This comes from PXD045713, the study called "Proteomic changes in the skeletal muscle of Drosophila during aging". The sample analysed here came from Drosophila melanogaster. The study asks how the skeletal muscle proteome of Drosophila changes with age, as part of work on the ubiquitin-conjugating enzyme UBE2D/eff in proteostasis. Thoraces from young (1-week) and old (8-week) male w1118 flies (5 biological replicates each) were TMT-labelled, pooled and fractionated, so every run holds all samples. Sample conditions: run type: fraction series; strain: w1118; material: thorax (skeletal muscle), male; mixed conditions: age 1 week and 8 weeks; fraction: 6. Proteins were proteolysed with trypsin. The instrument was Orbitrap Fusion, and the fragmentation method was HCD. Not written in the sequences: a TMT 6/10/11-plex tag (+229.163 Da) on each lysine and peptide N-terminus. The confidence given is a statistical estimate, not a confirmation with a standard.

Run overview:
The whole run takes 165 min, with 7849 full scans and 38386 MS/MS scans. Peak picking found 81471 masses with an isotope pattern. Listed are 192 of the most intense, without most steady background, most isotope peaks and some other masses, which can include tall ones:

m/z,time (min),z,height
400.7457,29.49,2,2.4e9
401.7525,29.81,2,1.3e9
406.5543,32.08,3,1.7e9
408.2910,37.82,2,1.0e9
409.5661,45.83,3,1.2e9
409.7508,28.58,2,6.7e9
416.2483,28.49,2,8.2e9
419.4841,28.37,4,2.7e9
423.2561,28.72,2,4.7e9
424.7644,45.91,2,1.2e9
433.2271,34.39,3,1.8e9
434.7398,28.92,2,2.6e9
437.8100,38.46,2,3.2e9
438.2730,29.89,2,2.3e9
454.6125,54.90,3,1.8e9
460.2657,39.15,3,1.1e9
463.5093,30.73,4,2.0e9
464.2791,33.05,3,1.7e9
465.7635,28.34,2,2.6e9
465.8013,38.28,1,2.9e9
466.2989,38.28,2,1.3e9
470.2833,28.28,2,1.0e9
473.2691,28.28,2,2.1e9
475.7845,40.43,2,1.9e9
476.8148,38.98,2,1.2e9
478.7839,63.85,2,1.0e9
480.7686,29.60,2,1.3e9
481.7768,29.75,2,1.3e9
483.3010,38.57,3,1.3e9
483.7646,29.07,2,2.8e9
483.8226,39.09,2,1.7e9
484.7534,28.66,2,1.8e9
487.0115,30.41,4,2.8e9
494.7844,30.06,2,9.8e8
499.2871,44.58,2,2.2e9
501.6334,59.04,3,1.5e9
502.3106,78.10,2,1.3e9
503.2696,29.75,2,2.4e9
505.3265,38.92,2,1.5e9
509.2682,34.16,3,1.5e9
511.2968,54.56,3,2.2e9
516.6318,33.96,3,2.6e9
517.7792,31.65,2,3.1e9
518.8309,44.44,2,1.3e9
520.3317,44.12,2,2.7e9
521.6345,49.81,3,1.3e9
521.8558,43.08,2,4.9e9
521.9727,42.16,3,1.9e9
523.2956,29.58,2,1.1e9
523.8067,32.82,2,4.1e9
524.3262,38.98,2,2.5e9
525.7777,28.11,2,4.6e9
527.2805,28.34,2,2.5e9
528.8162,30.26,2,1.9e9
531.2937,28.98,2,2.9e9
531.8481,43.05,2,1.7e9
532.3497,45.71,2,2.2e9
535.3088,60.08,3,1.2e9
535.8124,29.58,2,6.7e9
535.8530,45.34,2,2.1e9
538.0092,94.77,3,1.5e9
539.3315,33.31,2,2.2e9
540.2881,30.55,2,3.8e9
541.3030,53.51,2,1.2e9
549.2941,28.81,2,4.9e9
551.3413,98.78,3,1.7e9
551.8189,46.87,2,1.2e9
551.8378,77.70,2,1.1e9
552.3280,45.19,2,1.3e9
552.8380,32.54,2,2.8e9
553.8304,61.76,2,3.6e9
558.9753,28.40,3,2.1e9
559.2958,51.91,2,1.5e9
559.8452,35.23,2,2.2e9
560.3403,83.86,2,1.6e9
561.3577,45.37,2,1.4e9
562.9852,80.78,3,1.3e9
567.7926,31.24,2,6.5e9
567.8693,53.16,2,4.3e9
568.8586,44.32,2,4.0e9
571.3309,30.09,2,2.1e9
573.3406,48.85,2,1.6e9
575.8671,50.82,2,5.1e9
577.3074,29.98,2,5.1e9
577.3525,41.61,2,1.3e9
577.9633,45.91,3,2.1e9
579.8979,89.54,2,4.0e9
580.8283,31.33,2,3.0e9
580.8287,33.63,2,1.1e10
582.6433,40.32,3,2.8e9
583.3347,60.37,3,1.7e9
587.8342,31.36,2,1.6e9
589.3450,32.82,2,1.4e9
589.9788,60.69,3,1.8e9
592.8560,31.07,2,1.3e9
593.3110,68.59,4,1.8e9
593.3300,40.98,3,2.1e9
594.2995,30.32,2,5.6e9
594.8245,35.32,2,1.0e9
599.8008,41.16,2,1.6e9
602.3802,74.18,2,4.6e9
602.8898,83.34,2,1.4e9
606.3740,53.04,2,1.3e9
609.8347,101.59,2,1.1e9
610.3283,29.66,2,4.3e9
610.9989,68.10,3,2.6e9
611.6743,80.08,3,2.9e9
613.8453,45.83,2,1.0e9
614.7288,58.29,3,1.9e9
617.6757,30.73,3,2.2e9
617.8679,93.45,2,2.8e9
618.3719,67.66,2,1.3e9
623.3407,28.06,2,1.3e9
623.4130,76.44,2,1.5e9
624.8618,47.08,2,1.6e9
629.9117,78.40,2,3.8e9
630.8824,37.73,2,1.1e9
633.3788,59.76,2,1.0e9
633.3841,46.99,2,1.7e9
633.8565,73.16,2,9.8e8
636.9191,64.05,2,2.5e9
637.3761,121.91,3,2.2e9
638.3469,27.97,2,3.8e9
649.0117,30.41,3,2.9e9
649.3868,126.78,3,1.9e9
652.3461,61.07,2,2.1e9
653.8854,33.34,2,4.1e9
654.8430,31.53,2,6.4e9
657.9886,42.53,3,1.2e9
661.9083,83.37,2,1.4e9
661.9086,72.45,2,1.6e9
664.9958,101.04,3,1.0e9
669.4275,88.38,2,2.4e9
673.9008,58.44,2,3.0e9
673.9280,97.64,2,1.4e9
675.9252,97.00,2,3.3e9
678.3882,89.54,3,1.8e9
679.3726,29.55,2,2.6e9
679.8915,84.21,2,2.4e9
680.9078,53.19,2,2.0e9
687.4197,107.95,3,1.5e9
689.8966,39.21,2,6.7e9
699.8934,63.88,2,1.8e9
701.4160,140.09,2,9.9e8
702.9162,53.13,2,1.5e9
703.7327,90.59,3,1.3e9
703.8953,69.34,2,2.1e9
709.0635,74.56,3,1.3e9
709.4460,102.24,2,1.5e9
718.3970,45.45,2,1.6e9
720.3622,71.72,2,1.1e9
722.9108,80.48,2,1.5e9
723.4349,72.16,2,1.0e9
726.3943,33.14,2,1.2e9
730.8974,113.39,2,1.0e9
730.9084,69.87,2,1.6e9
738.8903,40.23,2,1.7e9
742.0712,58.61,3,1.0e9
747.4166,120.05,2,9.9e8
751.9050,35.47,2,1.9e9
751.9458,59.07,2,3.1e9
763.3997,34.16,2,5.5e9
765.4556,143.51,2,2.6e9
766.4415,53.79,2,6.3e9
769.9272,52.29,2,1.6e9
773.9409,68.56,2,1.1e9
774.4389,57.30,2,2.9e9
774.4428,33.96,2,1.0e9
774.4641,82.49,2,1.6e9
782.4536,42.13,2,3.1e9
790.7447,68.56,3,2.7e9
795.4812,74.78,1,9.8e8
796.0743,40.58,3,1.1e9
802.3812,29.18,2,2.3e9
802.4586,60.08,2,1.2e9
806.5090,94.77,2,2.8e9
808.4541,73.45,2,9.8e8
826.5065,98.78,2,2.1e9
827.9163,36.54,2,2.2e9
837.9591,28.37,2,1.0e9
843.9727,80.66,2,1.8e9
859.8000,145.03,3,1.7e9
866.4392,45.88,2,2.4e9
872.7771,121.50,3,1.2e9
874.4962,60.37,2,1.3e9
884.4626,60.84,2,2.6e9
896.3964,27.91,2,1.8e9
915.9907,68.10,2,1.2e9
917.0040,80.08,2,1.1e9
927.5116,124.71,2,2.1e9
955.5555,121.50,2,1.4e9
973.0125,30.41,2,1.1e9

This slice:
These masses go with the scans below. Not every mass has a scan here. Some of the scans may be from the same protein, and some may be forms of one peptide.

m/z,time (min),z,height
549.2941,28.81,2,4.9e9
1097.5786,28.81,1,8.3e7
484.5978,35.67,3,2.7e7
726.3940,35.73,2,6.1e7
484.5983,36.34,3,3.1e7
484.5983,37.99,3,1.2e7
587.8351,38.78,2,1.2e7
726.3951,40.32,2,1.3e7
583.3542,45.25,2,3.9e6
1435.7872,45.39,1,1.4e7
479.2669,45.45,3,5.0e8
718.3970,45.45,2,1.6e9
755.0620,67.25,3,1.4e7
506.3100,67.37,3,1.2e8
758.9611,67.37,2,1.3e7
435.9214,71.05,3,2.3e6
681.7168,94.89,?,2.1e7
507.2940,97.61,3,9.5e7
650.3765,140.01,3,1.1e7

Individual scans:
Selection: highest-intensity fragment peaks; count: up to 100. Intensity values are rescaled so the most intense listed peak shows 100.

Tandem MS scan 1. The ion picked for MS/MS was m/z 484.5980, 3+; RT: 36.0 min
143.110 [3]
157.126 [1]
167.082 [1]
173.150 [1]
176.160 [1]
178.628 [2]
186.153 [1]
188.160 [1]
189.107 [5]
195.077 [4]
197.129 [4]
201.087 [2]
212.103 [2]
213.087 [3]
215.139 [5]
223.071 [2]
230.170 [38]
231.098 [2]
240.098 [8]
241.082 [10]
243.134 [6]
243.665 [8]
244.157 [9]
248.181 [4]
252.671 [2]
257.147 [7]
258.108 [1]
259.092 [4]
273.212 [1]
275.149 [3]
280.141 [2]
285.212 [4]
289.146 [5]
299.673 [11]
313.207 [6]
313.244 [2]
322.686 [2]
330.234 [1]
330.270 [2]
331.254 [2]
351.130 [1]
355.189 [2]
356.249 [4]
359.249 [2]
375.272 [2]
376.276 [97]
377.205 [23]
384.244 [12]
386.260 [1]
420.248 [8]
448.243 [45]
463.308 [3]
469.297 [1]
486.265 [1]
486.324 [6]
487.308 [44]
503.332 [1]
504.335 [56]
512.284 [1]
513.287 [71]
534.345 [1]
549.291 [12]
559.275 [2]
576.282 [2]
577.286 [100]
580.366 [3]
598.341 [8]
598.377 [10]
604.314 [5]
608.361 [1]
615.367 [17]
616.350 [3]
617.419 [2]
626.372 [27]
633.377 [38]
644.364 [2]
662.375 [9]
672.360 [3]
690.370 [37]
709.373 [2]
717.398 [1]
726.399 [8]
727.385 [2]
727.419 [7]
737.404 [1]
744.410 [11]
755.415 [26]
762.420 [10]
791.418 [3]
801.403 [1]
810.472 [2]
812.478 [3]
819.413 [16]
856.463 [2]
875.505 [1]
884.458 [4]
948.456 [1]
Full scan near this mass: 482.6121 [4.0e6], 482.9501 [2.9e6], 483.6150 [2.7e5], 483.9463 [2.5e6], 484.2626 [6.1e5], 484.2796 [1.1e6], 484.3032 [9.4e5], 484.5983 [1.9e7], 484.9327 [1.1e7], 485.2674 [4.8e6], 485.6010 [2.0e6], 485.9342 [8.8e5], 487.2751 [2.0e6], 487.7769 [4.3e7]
Matches:
* M(+15.99)AELEEQK [confident]
From: Glycerol-3-phosphate dehydrogenase (Gpo1, Q7K569)
Annotation:
mz,ion
577.286,b3
376.276,y1
513.287,b3-64
504.335,y2
448.243,b2
487.308,y2-17
633.377,y3
230.170,tag ion
690.370,b4
626.372,b4-64
755.415,b5-64
377.205,b1
615.367,y3-18
819.413,b5
384.244,b2-64
549.291,a3
744.410,y4-18
241.082,int EE-18
762.420,y4
244.157,y2-17^2
662.375,a4
726.399,parent^2
240.098,int EQ-18
420.248,a2
243.134,int EL
486.324,y2-18
215.139,int EL-28
884.458,b6-64
259.092,int EE
791.418,a5
672.360,b4-18
616.350,y3-17
231.098,int EE-28
359.249,y1-17
559.275,b3-18
201.087,int AE
252.671,y2^2
948.456,b6
258.108,int EQ
875.505,y5
801.403,b5-18

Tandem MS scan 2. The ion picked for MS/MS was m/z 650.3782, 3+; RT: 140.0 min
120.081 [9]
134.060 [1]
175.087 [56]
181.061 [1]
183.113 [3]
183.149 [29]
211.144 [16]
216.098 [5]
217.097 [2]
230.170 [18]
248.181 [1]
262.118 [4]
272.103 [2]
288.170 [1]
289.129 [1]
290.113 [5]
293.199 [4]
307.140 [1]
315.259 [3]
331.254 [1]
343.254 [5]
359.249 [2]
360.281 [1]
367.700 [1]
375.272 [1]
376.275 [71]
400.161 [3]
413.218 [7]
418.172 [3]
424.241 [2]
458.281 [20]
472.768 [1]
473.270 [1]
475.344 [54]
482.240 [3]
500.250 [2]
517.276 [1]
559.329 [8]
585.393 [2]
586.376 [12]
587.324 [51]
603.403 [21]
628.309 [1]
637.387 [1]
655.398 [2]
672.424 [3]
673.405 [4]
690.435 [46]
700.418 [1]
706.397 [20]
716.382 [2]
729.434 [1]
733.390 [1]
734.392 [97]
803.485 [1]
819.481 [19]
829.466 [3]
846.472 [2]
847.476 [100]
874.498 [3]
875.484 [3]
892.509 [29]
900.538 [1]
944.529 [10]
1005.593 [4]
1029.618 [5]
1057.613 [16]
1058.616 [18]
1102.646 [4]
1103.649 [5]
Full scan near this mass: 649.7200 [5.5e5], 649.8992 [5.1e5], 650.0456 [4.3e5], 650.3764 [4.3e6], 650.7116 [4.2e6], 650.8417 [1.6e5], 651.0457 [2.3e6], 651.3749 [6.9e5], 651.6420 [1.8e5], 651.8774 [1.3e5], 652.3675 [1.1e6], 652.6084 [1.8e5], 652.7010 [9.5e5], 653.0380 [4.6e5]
Matches: not identified

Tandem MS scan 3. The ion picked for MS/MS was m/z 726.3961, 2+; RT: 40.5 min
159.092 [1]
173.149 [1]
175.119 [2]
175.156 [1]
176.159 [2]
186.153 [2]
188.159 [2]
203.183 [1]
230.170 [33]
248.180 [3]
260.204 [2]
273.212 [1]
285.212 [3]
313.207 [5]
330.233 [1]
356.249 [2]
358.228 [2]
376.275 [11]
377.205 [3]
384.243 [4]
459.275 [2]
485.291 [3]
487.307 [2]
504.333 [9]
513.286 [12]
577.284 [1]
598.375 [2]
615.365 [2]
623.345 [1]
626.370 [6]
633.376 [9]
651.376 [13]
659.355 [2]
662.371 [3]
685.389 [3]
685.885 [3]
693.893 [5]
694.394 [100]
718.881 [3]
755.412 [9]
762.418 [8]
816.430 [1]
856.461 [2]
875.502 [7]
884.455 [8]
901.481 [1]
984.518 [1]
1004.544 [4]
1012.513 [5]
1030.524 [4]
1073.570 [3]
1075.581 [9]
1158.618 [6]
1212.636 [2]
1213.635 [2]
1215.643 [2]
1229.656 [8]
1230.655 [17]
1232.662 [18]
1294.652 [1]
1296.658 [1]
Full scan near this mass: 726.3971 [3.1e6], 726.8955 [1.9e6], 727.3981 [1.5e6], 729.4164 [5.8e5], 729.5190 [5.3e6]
Same neutral mass as scan 1, in a different charge state, but 4 min later. The peaks in common include scan 1's b1, b3, y1, y2, y3, y4 and y5.
Matches:
* M(+15.99)AELEEQK [confident]
From: Glycerol-3-phosphate dehydrogenase (Gpo1, Q7K569)
Annotation:
mz,ion
694.394,parent-64^2
230.170,tag ion
513.286,b3-64
376.275,y1
1075.581,y7
755.412,b5-64
633.376,y3
504.333,y2
884.455,b6-64
762.418,y4
875.502,y5
626.370,b4-64
1012.513,b7-64
1004.544,y6
384.243,b2-64
377.205,b1
615.365,y3-18
487.307,y2-17
577.284,b3

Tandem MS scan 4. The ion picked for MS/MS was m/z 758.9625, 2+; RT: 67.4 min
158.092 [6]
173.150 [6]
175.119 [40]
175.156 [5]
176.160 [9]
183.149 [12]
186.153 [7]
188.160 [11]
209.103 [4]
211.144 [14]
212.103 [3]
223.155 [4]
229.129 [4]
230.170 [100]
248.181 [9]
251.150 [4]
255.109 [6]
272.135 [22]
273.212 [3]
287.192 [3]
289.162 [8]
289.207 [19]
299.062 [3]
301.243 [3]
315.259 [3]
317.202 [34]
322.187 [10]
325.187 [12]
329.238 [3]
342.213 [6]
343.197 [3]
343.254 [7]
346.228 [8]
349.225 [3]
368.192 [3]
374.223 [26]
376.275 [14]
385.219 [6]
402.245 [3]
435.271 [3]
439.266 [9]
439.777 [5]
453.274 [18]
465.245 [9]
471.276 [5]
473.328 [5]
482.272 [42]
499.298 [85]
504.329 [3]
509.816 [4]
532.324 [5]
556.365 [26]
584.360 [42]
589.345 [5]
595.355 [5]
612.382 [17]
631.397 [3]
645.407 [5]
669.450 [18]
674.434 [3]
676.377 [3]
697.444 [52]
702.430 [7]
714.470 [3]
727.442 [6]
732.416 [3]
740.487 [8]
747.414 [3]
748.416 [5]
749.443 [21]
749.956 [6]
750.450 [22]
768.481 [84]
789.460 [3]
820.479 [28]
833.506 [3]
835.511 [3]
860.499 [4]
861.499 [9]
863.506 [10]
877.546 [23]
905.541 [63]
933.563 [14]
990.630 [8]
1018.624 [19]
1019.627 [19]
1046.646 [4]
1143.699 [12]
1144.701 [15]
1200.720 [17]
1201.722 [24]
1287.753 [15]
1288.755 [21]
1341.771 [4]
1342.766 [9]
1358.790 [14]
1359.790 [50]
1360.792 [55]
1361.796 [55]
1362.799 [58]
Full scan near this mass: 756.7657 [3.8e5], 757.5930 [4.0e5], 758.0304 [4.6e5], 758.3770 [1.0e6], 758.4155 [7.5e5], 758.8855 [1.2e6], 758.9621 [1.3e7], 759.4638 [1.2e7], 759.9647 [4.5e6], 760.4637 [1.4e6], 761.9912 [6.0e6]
Matches:
* SGPLLAHIPLNR [confident]
From: RH08058p (CG7322, Q8SYA6)
Annotation:
mz,ion
230.170,tag ion
499.298,y4
768.481,b6
905.541,b7
697.444,b5
482.272,y4-17
584.360,b4
175.119,y1
317.202,b1
820.479,y7
374.223,b2
556.365,a4
1201.722,y11 isotope
877.546,a7
750.450,parent-17^2
272.135,y2-17
749.443,y6
1019.627,b8 isotope
289.207,a1
1018.624,b8
669.450,a5
453.274,b7^2
612.382,y5
1200.720,y11
1144.701,y10 isotope
933.563,y8
211.144,int PL
183.149,int PL-28
1143.699,y10
325.187,int PLN
322.187,int LAH
990.630,a8
289.162,y2
346.228,a2
740.487,a6
158.092,y1-17
385.219,y3-17
749.956,parent-18^2
471.276,b3
645.407,int PLLAHI
532.324,int PLLAH
595.355,y5-17
251.150,int HI
509.816,b8^2
209.103,int AH
1046.646,y9
223.155,int HI-28
732.416,y6-17
435.271,int LLAH
402.245,y3

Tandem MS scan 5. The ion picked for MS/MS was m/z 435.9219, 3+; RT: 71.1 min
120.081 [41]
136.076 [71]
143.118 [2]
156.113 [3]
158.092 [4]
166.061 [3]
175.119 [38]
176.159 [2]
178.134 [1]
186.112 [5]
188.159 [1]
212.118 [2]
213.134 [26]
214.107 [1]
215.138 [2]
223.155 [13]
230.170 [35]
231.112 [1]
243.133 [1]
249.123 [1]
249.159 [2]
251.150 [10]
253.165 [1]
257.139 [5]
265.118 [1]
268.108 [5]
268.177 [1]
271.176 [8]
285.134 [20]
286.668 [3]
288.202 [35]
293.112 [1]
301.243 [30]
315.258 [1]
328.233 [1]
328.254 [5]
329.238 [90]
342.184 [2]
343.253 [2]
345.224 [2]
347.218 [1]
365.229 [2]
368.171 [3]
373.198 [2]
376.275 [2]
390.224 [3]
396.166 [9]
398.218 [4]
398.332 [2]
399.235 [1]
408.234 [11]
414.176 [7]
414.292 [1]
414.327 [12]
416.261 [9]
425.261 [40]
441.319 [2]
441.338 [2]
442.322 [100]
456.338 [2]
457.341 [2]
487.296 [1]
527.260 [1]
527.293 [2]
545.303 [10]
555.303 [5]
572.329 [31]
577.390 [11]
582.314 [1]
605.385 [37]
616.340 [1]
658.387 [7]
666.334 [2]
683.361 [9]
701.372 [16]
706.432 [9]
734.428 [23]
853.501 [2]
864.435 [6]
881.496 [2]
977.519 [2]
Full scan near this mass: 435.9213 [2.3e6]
Matches:
* VLYEFHIR [confident]
From: GEO02312p1 (Dmel\CG13841, Q9VCU0)
Annotation:
mz,ion
442.322,b2
329.238,b1
136.076,imm. Y
120.081,imm. F
425.261,y3
175.119,y1
605.385,b3
230.170,tag ion
288.202,y2
572.329,y4
301.243,a1
213.134,y3^2
734.428,b4
285.134,int FH
701.372,y5
223.155,int HI-28
414.327,a2
577.390,a3
408.234,y3-17
251.150,int HI
706.432,a4
683.361,y5-18
396.166,int EFH-18
271.176,y2-17
414.176,int EFH
864.435,y6
555.303,y4-17
257.139,int FH-28
398.218,int FHI
158.092,y1-17
286.668,y4^2
977.519,y7
853.501,a5
881.496,b5
342.184,y5-18^2
265.118,int YE-28
293.112,int YE
527.260,int EFHI

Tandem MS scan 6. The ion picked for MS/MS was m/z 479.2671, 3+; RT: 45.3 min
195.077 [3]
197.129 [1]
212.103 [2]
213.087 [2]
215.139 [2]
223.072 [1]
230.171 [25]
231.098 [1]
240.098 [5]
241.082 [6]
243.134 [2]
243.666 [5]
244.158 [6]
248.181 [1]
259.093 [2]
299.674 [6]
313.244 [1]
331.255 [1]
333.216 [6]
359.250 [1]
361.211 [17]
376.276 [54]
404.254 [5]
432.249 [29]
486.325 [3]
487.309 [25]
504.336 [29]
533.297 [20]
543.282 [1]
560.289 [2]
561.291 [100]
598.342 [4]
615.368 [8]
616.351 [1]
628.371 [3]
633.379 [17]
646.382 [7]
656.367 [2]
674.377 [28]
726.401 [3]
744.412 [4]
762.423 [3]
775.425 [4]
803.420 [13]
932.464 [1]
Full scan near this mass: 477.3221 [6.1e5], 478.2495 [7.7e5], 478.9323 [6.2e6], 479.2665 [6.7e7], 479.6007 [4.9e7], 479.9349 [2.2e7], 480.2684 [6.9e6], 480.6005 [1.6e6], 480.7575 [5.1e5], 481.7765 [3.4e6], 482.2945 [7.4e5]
Compared with scan 1, the neutral mass is about 15.99 Da lighter. Shared peaks include scan 1's y1, y2, y3 and y4. Moved by the same mass: that scan's b1 to 361.211, b2 to 432.249, b3 to 561.291, b4 to 674.377, b5 to 803.420.
Matches:
* MAELEEQK [confident]
From: Glycerol-3-phosphate dehydrogenase (Gpo1, Q7K569)
Annotation:
mz,ion
561.291,b3
376.276,y1
432.249,b2
504.336,y2
674.377,b4
487.309,y2-17
230.171,tag ion
533.297,a3
361.211,b1
633.379,y3
803.420,b5
615.368,y3-18
646.382,a4
244.158,y2-17^2
241.082,int EE-18
333.216,a1
404.254,a2
775.425,a5
744.412,y4-18
486.325,y2-18
762.423,y4
243.134,int EL
259.093,int EE
215.139,int EL-28
656.367,b4-18
231.098,int EE-28
543.282,b3-18
932.464,b6
359.250,y1-17
616.351,y3-17

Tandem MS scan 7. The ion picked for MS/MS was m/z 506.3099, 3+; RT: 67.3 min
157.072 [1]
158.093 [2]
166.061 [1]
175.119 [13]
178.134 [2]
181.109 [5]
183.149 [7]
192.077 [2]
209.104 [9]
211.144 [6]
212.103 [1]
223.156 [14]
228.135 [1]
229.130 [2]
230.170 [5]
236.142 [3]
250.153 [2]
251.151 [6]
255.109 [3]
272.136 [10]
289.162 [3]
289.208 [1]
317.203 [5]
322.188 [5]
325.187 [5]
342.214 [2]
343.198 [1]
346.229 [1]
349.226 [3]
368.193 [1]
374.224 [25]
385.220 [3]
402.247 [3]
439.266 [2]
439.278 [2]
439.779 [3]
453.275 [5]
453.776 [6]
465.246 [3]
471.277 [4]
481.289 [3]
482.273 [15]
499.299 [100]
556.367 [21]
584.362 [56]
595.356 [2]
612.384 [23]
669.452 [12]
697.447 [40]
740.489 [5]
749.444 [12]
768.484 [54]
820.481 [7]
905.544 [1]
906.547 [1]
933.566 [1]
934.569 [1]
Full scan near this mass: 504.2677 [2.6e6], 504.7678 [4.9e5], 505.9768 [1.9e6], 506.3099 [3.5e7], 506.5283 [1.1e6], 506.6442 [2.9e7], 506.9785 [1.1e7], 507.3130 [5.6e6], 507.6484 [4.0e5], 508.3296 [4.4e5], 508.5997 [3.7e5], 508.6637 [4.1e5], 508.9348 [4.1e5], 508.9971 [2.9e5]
Same neutral mass as scan 4, in a different charge state and at about the same time. Shared peaks include scan 4's y1, y2, y3, y4, y5, y6, y7 and y8.
Matches:
* SGPLLAHIPLNR [confident]
From: RH08058p (CG7322, Q8SYA6)
Annotation:
mz,ion
499.299,y4
584.362,b4
768.484,b6
697.447,b5
374.224,b2
612.384,y5
556.367,a4
482.273,y4-17
223.156,int HI-28
175.119,y1
669.452,a5
749.444,y6
272.136,y2-17
209.104,int AH
820.481,y7
183.149,int PL-28
251.151,int HI
211.144,int PL
453.776,b7^2 isotope
740.489,a6
453.275,b7^2
322.188,int LAH
181.109,int AH-28
325.187,int PLN
317.203,b1
230.170,tag ion
471.277,b3
289.162,y2
402.247,y3
385.220,y3-17
481.289,y4-18
158.093,y1-17
595.356,y5-17
250.153,y4^2
934.569,y8 isotope
933.566,y8
906.547,b7 isotope
905.544,b7
289.208,a1
346.229,a2
228.135,int LN

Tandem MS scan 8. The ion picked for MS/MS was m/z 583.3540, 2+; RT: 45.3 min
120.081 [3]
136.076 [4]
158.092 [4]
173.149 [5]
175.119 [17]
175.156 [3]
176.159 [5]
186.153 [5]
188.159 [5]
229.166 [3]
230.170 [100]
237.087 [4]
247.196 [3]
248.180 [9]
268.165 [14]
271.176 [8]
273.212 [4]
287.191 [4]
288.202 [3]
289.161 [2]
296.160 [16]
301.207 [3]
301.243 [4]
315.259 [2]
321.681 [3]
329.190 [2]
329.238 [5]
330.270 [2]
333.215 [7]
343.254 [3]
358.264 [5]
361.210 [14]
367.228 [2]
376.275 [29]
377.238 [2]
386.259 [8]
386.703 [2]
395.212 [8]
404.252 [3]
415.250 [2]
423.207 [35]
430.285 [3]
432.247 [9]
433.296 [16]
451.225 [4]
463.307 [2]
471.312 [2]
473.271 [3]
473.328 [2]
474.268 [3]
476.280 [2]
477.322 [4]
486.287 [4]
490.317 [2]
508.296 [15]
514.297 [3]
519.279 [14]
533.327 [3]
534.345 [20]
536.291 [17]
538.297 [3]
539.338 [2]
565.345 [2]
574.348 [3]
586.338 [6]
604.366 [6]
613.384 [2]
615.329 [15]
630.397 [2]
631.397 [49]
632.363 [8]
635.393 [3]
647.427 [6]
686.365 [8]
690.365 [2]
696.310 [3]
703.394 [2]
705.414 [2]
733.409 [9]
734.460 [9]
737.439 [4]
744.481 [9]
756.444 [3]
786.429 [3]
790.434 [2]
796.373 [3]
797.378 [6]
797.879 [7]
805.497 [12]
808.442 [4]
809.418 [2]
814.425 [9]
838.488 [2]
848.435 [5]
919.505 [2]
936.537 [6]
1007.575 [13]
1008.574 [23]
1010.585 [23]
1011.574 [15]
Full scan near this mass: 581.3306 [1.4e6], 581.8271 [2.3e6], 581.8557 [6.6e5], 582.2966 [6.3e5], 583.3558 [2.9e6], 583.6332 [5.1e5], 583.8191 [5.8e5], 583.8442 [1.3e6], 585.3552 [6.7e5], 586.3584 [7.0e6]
Matches:
* MASLTGK [confident]
From: Glycerol-3-phosphate dehydrogenase (Gpo1, Q7K569)
Annotation:
mz,ion
230.170,tag ion
376.275,y1
534.345,y3
433.296,y2
519.279,b3
361.210,b1
805.497,y6
432.247,b2
733.409,b5
734.460,y5
632.363,b4
333.215,a1
604.366,a4
647.427,y4
358.264,y1-18
574.348,parent-18^2
404.252,a2
630.397,y4-17
790.434,b6
705.414,a5

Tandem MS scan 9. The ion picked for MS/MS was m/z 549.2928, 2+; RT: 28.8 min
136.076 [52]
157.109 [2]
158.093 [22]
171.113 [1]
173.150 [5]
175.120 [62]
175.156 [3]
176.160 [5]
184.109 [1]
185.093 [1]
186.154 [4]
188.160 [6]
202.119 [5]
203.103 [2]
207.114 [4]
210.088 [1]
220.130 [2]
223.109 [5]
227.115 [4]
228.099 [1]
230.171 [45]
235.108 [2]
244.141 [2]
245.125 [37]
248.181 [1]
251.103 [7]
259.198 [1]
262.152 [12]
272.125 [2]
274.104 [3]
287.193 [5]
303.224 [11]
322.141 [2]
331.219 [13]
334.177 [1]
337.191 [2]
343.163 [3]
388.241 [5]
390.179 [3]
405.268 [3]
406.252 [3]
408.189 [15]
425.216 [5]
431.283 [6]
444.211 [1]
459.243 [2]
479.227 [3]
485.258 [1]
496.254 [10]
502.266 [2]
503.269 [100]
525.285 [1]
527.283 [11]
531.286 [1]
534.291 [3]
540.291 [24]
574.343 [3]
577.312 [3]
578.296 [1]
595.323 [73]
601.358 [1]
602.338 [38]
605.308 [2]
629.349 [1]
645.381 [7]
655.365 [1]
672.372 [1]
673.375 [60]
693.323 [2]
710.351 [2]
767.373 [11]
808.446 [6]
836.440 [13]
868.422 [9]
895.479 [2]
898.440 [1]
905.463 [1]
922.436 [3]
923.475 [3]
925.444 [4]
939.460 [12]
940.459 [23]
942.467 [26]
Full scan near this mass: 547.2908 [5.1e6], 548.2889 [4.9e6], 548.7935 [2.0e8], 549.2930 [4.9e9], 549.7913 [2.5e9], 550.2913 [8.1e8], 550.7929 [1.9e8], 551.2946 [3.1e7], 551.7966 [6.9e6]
Matches:
* TGDVAYSR [confident]
From: Glycerol-3-phosphate dehydrogenase (Gpo1, Q7K569)
Annotation:
mz,ion
503.269,b3
595.323,y5
175.120,y1
673.375,b5
136.076,imm. Y
230.171,tag ion
602.338,b4
245.125,y2-17
540.291,parent-18^2
158.093,y1-17
408.189,y3-17
331.219,b1
836.440,b6
262.152,y2
303.224,a1
767.373,y7
496.254,y4
251.103,int YS
645.381,a5
808.446,a6
388.241,b2
425.216,y3
223.109,int YS-28
207.114,int AY-28
479.227,y4-17
343.163,int GDVA
577.312,y5-18
923.475,b7
574.343,a4
710.351,y6
244.141,y2-18
157.109,y1-18
272.125,int GDV
895.479,a7
322.141,int AYS
235.108,int AY
693.323,y6-17
578.296,y5-17
485.258,b3-18
334.177,int VAY
171.113,int VA
905.463,b7-18
655.365,b5-18

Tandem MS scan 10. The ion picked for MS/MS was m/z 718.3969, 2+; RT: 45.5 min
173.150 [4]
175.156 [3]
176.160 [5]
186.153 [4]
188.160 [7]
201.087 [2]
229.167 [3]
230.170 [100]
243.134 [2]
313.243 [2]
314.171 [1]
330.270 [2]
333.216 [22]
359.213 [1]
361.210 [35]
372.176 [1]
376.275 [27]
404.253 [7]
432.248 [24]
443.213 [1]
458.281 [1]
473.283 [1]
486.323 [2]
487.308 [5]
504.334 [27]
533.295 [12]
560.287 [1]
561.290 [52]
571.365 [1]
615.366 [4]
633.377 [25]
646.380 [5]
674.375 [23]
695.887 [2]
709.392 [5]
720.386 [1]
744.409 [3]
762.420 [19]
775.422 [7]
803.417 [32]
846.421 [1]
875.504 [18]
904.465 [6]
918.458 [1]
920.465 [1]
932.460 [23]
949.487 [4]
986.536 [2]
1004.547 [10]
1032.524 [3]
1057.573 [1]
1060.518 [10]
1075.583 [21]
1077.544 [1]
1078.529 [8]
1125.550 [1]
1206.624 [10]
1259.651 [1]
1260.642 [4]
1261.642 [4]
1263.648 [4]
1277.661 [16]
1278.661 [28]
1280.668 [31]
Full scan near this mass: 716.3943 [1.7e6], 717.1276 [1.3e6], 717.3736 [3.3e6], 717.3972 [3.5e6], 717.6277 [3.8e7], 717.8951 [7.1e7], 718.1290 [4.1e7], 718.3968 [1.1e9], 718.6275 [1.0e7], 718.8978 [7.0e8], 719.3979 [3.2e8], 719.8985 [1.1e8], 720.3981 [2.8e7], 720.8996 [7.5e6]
Same neutral mass as scan 6, in a different charge state and at about the same time. Recurring here: that scan's b3, b4, b5, b6, y1, y2, y3 and y4.
Matches:
* MAELEEQK [confident]
From: Glycerol-3-phosphate dehydrogenase (Gpo1, Q7K569)
Annotation:
mz,ion
230.170,tag ion
561.290,b3
361.210,b1
803.417,b5
504.334,y2
376.275,y1
633.377,y3
432.248,b2
932.460,b6
674.375,b4
333.216,a1
1075.583,y7
762.420,y4
875.504,y5
533.295,a3
1060.518,b7
1004.547,y6
404.253,a2
775.422,a5
904.465,a6
709.392,parent-18^2
646.380,a4
487.308,y2-17
615.366,y3-18
1032.524,a7
744.409,y4-18
986.536,y6-18
486.323,y2-18
201.087,int AE
243.134,int EL
372.176,int ELE
314.171,int AEL
1057.573,y7-18
443.213,int AELE

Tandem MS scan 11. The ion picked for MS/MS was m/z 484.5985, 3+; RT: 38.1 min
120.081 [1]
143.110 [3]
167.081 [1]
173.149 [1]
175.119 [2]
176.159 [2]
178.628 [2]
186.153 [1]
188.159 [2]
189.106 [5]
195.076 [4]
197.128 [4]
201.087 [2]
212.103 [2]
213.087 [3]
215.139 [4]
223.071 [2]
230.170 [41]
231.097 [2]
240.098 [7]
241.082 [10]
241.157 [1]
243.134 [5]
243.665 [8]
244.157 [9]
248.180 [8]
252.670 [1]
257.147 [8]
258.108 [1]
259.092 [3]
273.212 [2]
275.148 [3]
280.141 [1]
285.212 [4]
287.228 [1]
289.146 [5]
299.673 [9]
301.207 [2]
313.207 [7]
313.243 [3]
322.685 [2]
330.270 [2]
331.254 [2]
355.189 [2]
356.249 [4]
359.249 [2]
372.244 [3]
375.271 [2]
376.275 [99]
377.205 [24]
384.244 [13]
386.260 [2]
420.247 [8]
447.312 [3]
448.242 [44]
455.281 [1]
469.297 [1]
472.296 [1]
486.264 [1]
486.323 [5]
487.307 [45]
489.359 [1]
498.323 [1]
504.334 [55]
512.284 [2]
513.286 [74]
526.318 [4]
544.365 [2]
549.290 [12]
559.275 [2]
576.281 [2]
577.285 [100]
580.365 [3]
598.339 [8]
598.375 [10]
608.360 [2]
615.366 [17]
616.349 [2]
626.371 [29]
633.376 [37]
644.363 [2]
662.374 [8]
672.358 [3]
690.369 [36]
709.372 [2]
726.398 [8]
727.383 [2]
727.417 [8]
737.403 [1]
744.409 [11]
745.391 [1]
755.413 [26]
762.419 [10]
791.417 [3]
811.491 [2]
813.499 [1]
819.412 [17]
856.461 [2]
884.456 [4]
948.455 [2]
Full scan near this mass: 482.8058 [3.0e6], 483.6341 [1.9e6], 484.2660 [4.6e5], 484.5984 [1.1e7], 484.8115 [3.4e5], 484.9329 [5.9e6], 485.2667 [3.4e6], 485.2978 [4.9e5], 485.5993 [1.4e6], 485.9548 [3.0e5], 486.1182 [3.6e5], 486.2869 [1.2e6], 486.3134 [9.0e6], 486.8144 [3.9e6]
Same precursor as scan 1, but 2 min later. Recurring here: scan 1's b4, b5, b6, y1, y2, y2^2, y3 and y4.
Matches:
* M(+15.99)AELEEQK [confident]
From: Glycerol-3-phosphate dehydrogenase (Gpo1, Q7K569)
Annotation:
mz,ion
577.285,b3
376.275,y1
513.286,b3-64
504.334,y2
487.307,y2-17
448.242,b2
230.170,tag ion
633.376,y3
690.369,b4
626.371,b4-64
755.413,b5-64
377.205,b1
615.366,y3-18
819.412,b5
384.244,b2-64
549.290,a3
744.409,y4-18
762.419,y4
241.082,int EE-18
244.157,y2-17^2
662.374,a4
726.398,parent^2
420.247,a2
240.098,int EQ-18
243.134,int EL
486.323,y2-18
215.139,int EL-28
884.456,b6-64
259.092,int EE
791.417,a5
672.358,b4-18
616.349,y3-17
359.249,y1-17
231.097,int EE-28
201.087,int AE
559.275,b3-18
948.455,b6
745.391,y4-17
252.670,y2^2
258.108,int EQ

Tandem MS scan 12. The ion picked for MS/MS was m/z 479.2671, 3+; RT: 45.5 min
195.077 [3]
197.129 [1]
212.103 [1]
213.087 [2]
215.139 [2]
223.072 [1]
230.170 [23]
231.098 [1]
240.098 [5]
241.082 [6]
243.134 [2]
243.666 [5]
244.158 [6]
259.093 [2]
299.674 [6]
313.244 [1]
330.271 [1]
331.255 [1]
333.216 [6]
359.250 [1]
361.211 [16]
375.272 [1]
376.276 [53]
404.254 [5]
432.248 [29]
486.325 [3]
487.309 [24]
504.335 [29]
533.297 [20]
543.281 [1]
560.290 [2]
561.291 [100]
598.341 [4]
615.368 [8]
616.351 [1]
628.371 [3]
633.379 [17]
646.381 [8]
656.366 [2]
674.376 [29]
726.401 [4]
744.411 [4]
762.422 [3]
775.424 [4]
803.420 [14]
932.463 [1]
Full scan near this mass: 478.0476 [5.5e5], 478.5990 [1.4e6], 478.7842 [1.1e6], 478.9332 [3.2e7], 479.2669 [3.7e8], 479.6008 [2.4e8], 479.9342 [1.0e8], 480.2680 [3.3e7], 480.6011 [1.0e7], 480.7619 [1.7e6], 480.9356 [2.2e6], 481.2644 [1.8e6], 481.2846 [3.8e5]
Same precursor as scan 6 and at about the same time. Recurring here: scan 6's b3, b4, b5, b6, y1, y2, y3 and y4.
Matches:
* MAELEEQK [confident]
From: Glycerol-3-phosphate dehydrogenase (Gpo1, Q7K569)
Annotation:
mz,ion
561.291,b3
376.276,y1
432.248,b2
674.376,b4
504.335,y2
487.309,y2-17
230.170,tag ion
533.297,a3
633.379,y3
361.211,b1
803.420,b5
615.368,y3-18
646.381,a4
244.158,y2-17^2
241.082,int EE-18
333.216,a1
404.254,a2
775.424,a5
744.411,y4-18
762.422,y4
486.325,y2-18
243.134,int EL
259.093,int EE
656.366,b4-18
215.139,int EL-28
231.098,int EE-28
359.250,y1-17
932.463,b6
543.281,b3-18
616.351,y3-17

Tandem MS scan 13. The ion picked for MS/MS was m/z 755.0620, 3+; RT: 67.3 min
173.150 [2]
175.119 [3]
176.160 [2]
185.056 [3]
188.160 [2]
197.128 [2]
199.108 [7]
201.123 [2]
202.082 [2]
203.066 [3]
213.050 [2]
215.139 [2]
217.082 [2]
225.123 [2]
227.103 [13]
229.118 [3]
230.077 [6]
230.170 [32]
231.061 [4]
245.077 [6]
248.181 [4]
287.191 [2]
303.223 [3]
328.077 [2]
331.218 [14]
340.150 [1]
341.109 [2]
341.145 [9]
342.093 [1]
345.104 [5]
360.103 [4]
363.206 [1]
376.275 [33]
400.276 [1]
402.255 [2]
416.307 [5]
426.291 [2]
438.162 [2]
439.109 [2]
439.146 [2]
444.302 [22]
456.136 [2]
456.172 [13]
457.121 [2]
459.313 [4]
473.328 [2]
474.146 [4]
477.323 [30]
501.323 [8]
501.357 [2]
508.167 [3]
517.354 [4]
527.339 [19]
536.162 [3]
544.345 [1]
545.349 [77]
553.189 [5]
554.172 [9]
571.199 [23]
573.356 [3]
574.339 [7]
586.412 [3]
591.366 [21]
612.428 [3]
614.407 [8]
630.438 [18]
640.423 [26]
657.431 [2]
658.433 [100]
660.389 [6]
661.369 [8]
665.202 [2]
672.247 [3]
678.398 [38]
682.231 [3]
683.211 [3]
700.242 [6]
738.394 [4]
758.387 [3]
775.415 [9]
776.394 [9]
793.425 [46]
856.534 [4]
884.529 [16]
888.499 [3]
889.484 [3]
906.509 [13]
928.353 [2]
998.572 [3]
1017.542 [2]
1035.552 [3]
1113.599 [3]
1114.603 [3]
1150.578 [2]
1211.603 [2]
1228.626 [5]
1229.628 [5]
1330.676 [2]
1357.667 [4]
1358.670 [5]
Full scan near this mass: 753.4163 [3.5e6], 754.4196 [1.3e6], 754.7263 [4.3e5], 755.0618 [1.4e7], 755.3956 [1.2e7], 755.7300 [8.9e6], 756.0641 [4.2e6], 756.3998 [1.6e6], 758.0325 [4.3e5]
Matches:
* TITLPENDDELDSNTK [confident]
From: DNA-directed RNA polymerase II subunit RPB2 (Polr2B, P08266)
Annotation:
mz,ion
658.433,b4
545.349,b3
793.425,y5
678.398,y4
376.275,y1
230.170,tag ion
477.323,y2
640.423,b4-18
571.199,int PENDD
444.302,b2
591.366,y3
527.339,b3-18
630.438,a4
884.529,b6
331.218,b1
227.103,int PE
456.172,int PEND
906.509,y6
341.145,int PEN
775.415,y5-18
776.394,y5-17
661.369,y4-17
199.108,int PE-28
574.339,y3-17
230.077,int ND
245.077,int DE
700.242,int PENDDE
660.389,y4-18
1229.628,b9 isotope
416.307,a2
1228.626,b9
1358.670,b10 isotope
345.104,int NDD
517.354,a3
459.313,y2-18
1357.667,b10
856.534,a6
231.061,int DD
474.146,int ENDD
360.103,int DDE
998.572,b7
1114.603,b8 isotope
1113.599,b8
573.356,y3-18
185.056,int DS-18
203.066,int DS
303.223,a1
1035.552,y7
889.484,y6-17
229.118,int LD
888.499,y6-18
217.082,int DE-28
197.128,int IT-18
1211.603,b9-17
1017.542,y7-18
1150.578,y8
215.139,int IT
426.291,b2-18
202.082,int SN
201.123,int LD-28
342.093,int DDE-18

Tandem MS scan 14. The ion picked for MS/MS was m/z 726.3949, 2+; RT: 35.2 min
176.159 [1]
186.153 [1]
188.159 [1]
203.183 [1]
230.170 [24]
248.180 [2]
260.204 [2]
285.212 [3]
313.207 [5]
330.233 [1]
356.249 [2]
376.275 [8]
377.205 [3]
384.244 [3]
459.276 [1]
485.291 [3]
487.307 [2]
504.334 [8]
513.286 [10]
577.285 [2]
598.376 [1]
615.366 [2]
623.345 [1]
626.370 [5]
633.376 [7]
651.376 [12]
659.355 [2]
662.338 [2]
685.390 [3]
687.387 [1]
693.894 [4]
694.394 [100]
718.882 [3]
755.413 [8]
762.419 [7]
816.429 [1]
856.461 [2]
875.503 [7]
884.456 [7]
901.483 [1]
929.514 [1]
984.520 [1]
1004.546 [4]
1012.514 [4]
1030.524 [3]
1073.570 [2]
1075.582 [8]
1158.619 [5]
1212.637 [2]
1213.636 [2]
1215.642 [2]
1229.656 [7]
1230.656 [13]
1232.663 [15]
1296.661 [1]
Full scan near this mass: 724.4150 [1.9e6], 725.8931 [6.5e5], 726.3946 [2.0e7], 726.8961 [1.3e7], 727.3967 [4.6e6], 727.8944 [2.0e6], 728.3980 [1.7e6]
The same neutral mass as scan 11, in a different charge state, but 3 min earlier. Shared peaks include scan 11's b1, b3, y1, y2, y3 and y4.
Matches:
* M(+15.99)AELEEQK [confident]
From: Glycerol-3-phosphate dehydrogenase (Gpo1, Q7K569)
Annotation:
mz,ion
694.394,parent-64^2
230.170,tag ion
513.286,b3-64
504.334,y2
376.275,y1
755.413,b5-64
1075.582,y7
633.376,y3
884.456,b6-64
875.503,y5
762.419,y4
626.370,b4-64
1012.514,b7-64
1004.546,y6
384.244,b2-64
377.205,b1
577.285,b3
615.366,y3-18
487.307,y2-17

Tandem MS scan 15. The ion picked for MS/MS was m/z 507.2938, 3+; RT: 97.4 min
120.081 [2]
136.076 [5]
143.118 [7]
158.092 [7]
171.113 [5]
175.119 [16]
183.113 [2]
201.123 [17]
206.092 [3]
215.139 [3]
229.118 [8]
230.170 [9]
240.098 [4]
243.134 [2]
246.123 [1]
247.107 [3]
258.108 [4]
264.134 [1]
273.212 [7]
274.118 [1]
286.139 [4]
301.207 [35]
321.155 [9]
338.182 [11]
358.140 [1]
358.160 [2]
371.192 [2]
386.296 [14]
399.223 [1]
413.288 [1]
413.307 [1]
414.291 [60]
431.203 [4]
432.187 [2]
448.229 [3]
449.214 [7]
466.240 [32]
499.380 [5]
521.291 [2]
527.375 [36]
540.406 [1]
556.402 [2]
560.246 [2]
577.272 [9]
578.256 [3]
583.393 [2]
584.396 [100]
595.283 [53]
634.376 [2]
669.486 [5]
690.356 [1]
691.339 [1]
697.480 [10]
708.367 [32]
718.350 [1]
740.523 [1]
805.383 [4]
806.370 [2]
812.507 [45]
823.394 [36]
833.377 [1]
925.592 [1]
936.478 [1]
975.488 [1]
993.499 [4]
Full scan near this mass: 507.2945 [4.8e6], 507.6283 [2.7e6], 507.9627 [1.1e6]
Matches:
* AILGLDLEQYR [confident]
From: Glycerol-3-phosphate dehydrogenase (Gpo1, Q7K569)
Annotation:
mz,ion
584.396,b4
414.291,b2
595.283,y4
812.507,b6
527.375,b3
823.394,y6
301.207,b1
708.367,y5
466.240,y3
201.123,int LD-28
175.119,y1
386.296,a2
338.182,y2
697.480,b5
577.272,y4-18
321.155,y2-17
230.170,tag ion
229.118,int LD
143.118,int LG-28
449.214,y3-17
273.212,a1
158.092,y1-17
136.076,imm. Y
171.113,int LG
669.486,a5
499.380,a3
805.383,y6-18
240.098,int EQ-18
258.108,int EQ
993.499,y8
286.139,int GLD
448.229,y3-18
215.139,int LE-28
578.256,y4-17
806.370,y6-17
358.160,int DLE
243.134,int LE
556.402,a4
371.192,int LEQ
691.339,y5-17
925.592,b7
936.478,y7
399.223,int LGLD
690.356,y5-18
975.488,y8-18

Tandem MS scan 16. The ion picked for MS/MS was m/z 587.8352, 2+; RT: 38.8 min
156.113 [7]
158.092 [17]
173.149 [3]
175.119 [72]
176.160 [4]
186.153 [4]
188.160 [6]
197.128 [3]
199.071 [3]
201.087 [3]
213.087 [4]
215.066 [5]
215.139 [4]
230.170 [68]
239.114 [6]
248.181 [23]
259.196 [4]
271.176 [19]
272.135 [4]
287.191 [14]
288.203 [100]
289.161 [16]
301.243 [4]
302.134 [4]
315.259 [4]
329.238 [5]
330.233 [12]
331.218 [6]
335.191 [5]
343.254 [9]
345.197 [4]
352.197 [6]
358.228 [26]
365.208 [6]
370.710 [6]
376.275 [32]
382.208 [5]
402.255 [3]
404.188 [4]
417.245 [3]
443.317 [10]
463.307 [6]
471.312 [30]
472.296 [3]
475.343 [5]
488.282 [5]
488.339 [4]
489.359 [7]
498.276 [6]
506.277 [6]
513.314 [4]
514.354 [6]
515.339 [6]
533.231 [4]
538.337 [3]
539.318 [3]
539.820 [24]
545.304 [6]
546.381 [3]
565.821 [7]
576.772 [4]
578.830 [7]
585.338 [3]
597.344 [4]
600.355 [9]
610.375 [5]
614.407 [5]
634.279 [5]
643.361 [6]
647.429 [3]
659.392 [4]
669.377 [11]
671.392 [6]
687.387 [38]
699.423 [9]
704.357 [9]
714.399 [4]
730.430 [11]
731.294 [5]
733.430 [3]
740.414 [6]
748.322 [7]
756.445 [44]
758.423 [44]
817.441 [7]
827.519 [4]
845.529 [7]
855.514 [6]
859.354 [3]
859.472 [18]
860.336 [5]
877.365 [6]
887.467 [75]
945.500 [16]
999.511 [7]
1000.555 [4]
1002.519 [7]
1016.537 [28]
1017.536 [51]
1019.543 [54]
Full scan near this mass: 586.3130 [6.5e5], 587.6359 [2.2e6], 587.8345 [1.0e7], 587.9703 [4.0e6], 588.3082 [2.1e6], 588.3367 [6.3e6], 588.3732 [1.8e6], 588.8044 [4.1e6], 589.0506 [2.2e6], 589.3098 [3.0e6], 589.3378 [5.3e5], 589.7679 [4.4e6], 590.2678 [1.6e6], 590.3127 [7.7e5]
Matches:
* GAIDTAELR [confident]
From: LD35289p (Dmel\CG8003, Q9VTB0)
Annotation:
mz,ion
288.203,y2
887.467,b7
175.119,y1
230.170,tag ion
758.423,b6
687.387,b5
471.312,b3
358.228,b2
271.176,y2-17
859.472,a7
158.092,y1-17
287.191,b1
330.233,a2
730.430,a6
669.377,b5-18
443.317,a3
704.357,y6
817.441,y7
578.830,parent-18^2
740.414,b6-18
488.282,y4
259.196,a1
302.134,int TAE
659.392,a5
1000.555,b8
201.087,int AE
417.245,y3

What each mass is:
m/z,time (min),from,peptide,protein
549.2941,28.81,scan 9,TGDVAYSR,Gpo1
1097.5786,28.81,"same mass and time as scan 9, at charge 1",TGDVAYSR,Gpo1
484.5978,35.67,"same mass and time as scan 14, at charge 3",M(+15.99)AELEEQK,Gpo1
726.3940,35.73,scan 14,M(+15.99)AELEEQK,Gpo1
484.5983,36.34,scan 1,M(+15.99)AELEEQK,Gpo1
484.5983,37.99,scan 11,M(+15.99)AELEEQK,Gpo1
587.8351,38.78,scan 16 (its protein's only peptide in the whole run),GAIDTAELR,LD35289p (Q9VTB0) (rests on one peptide)
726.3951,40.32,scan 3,M(+15.99)AELEEQK,Gpo1
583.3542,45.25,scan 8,MASLTGK,Gpo1
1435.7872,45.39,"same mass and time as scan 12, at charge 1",MAELEEQK,Gpo1
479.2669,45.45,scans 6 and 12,MAELEEQK,Gpo1
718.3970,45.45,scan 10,MAELEEQK,Gpo1
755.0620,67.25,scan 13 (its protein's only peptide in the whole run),TITLPENDDELDSNTK,Polr2B (rests on one peptide)
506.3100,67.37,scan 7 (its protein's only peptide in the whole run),SGPLLAHIPLNR,RH08058p (Q8SYA6) (rests on one peptide)
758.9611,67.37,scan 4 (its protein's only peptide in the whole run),SGPLLAHIPLNR,RH08058p (Q8SYA6) (rests on one peptide)
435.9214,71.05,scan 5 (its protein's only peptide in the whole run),VLYEFHIR,GEO02312p1 (Q9VCU0) (rests on one peptide)
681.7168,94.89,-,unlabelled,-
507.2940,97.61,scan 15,AILGLDLEQYR,Gpo1
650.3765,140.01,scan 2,unlabelled,-

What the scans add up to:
- Scans 1, 3, 6, 8, 9, 10, 11, 12, 14 and 15: 4 peptides of Glycerol-3-phosphate dehydrogenase (Gpo1, Q7K569). These scans cover residues 119-129, 506-512, 688-695 and 699-706 of its 724 residues.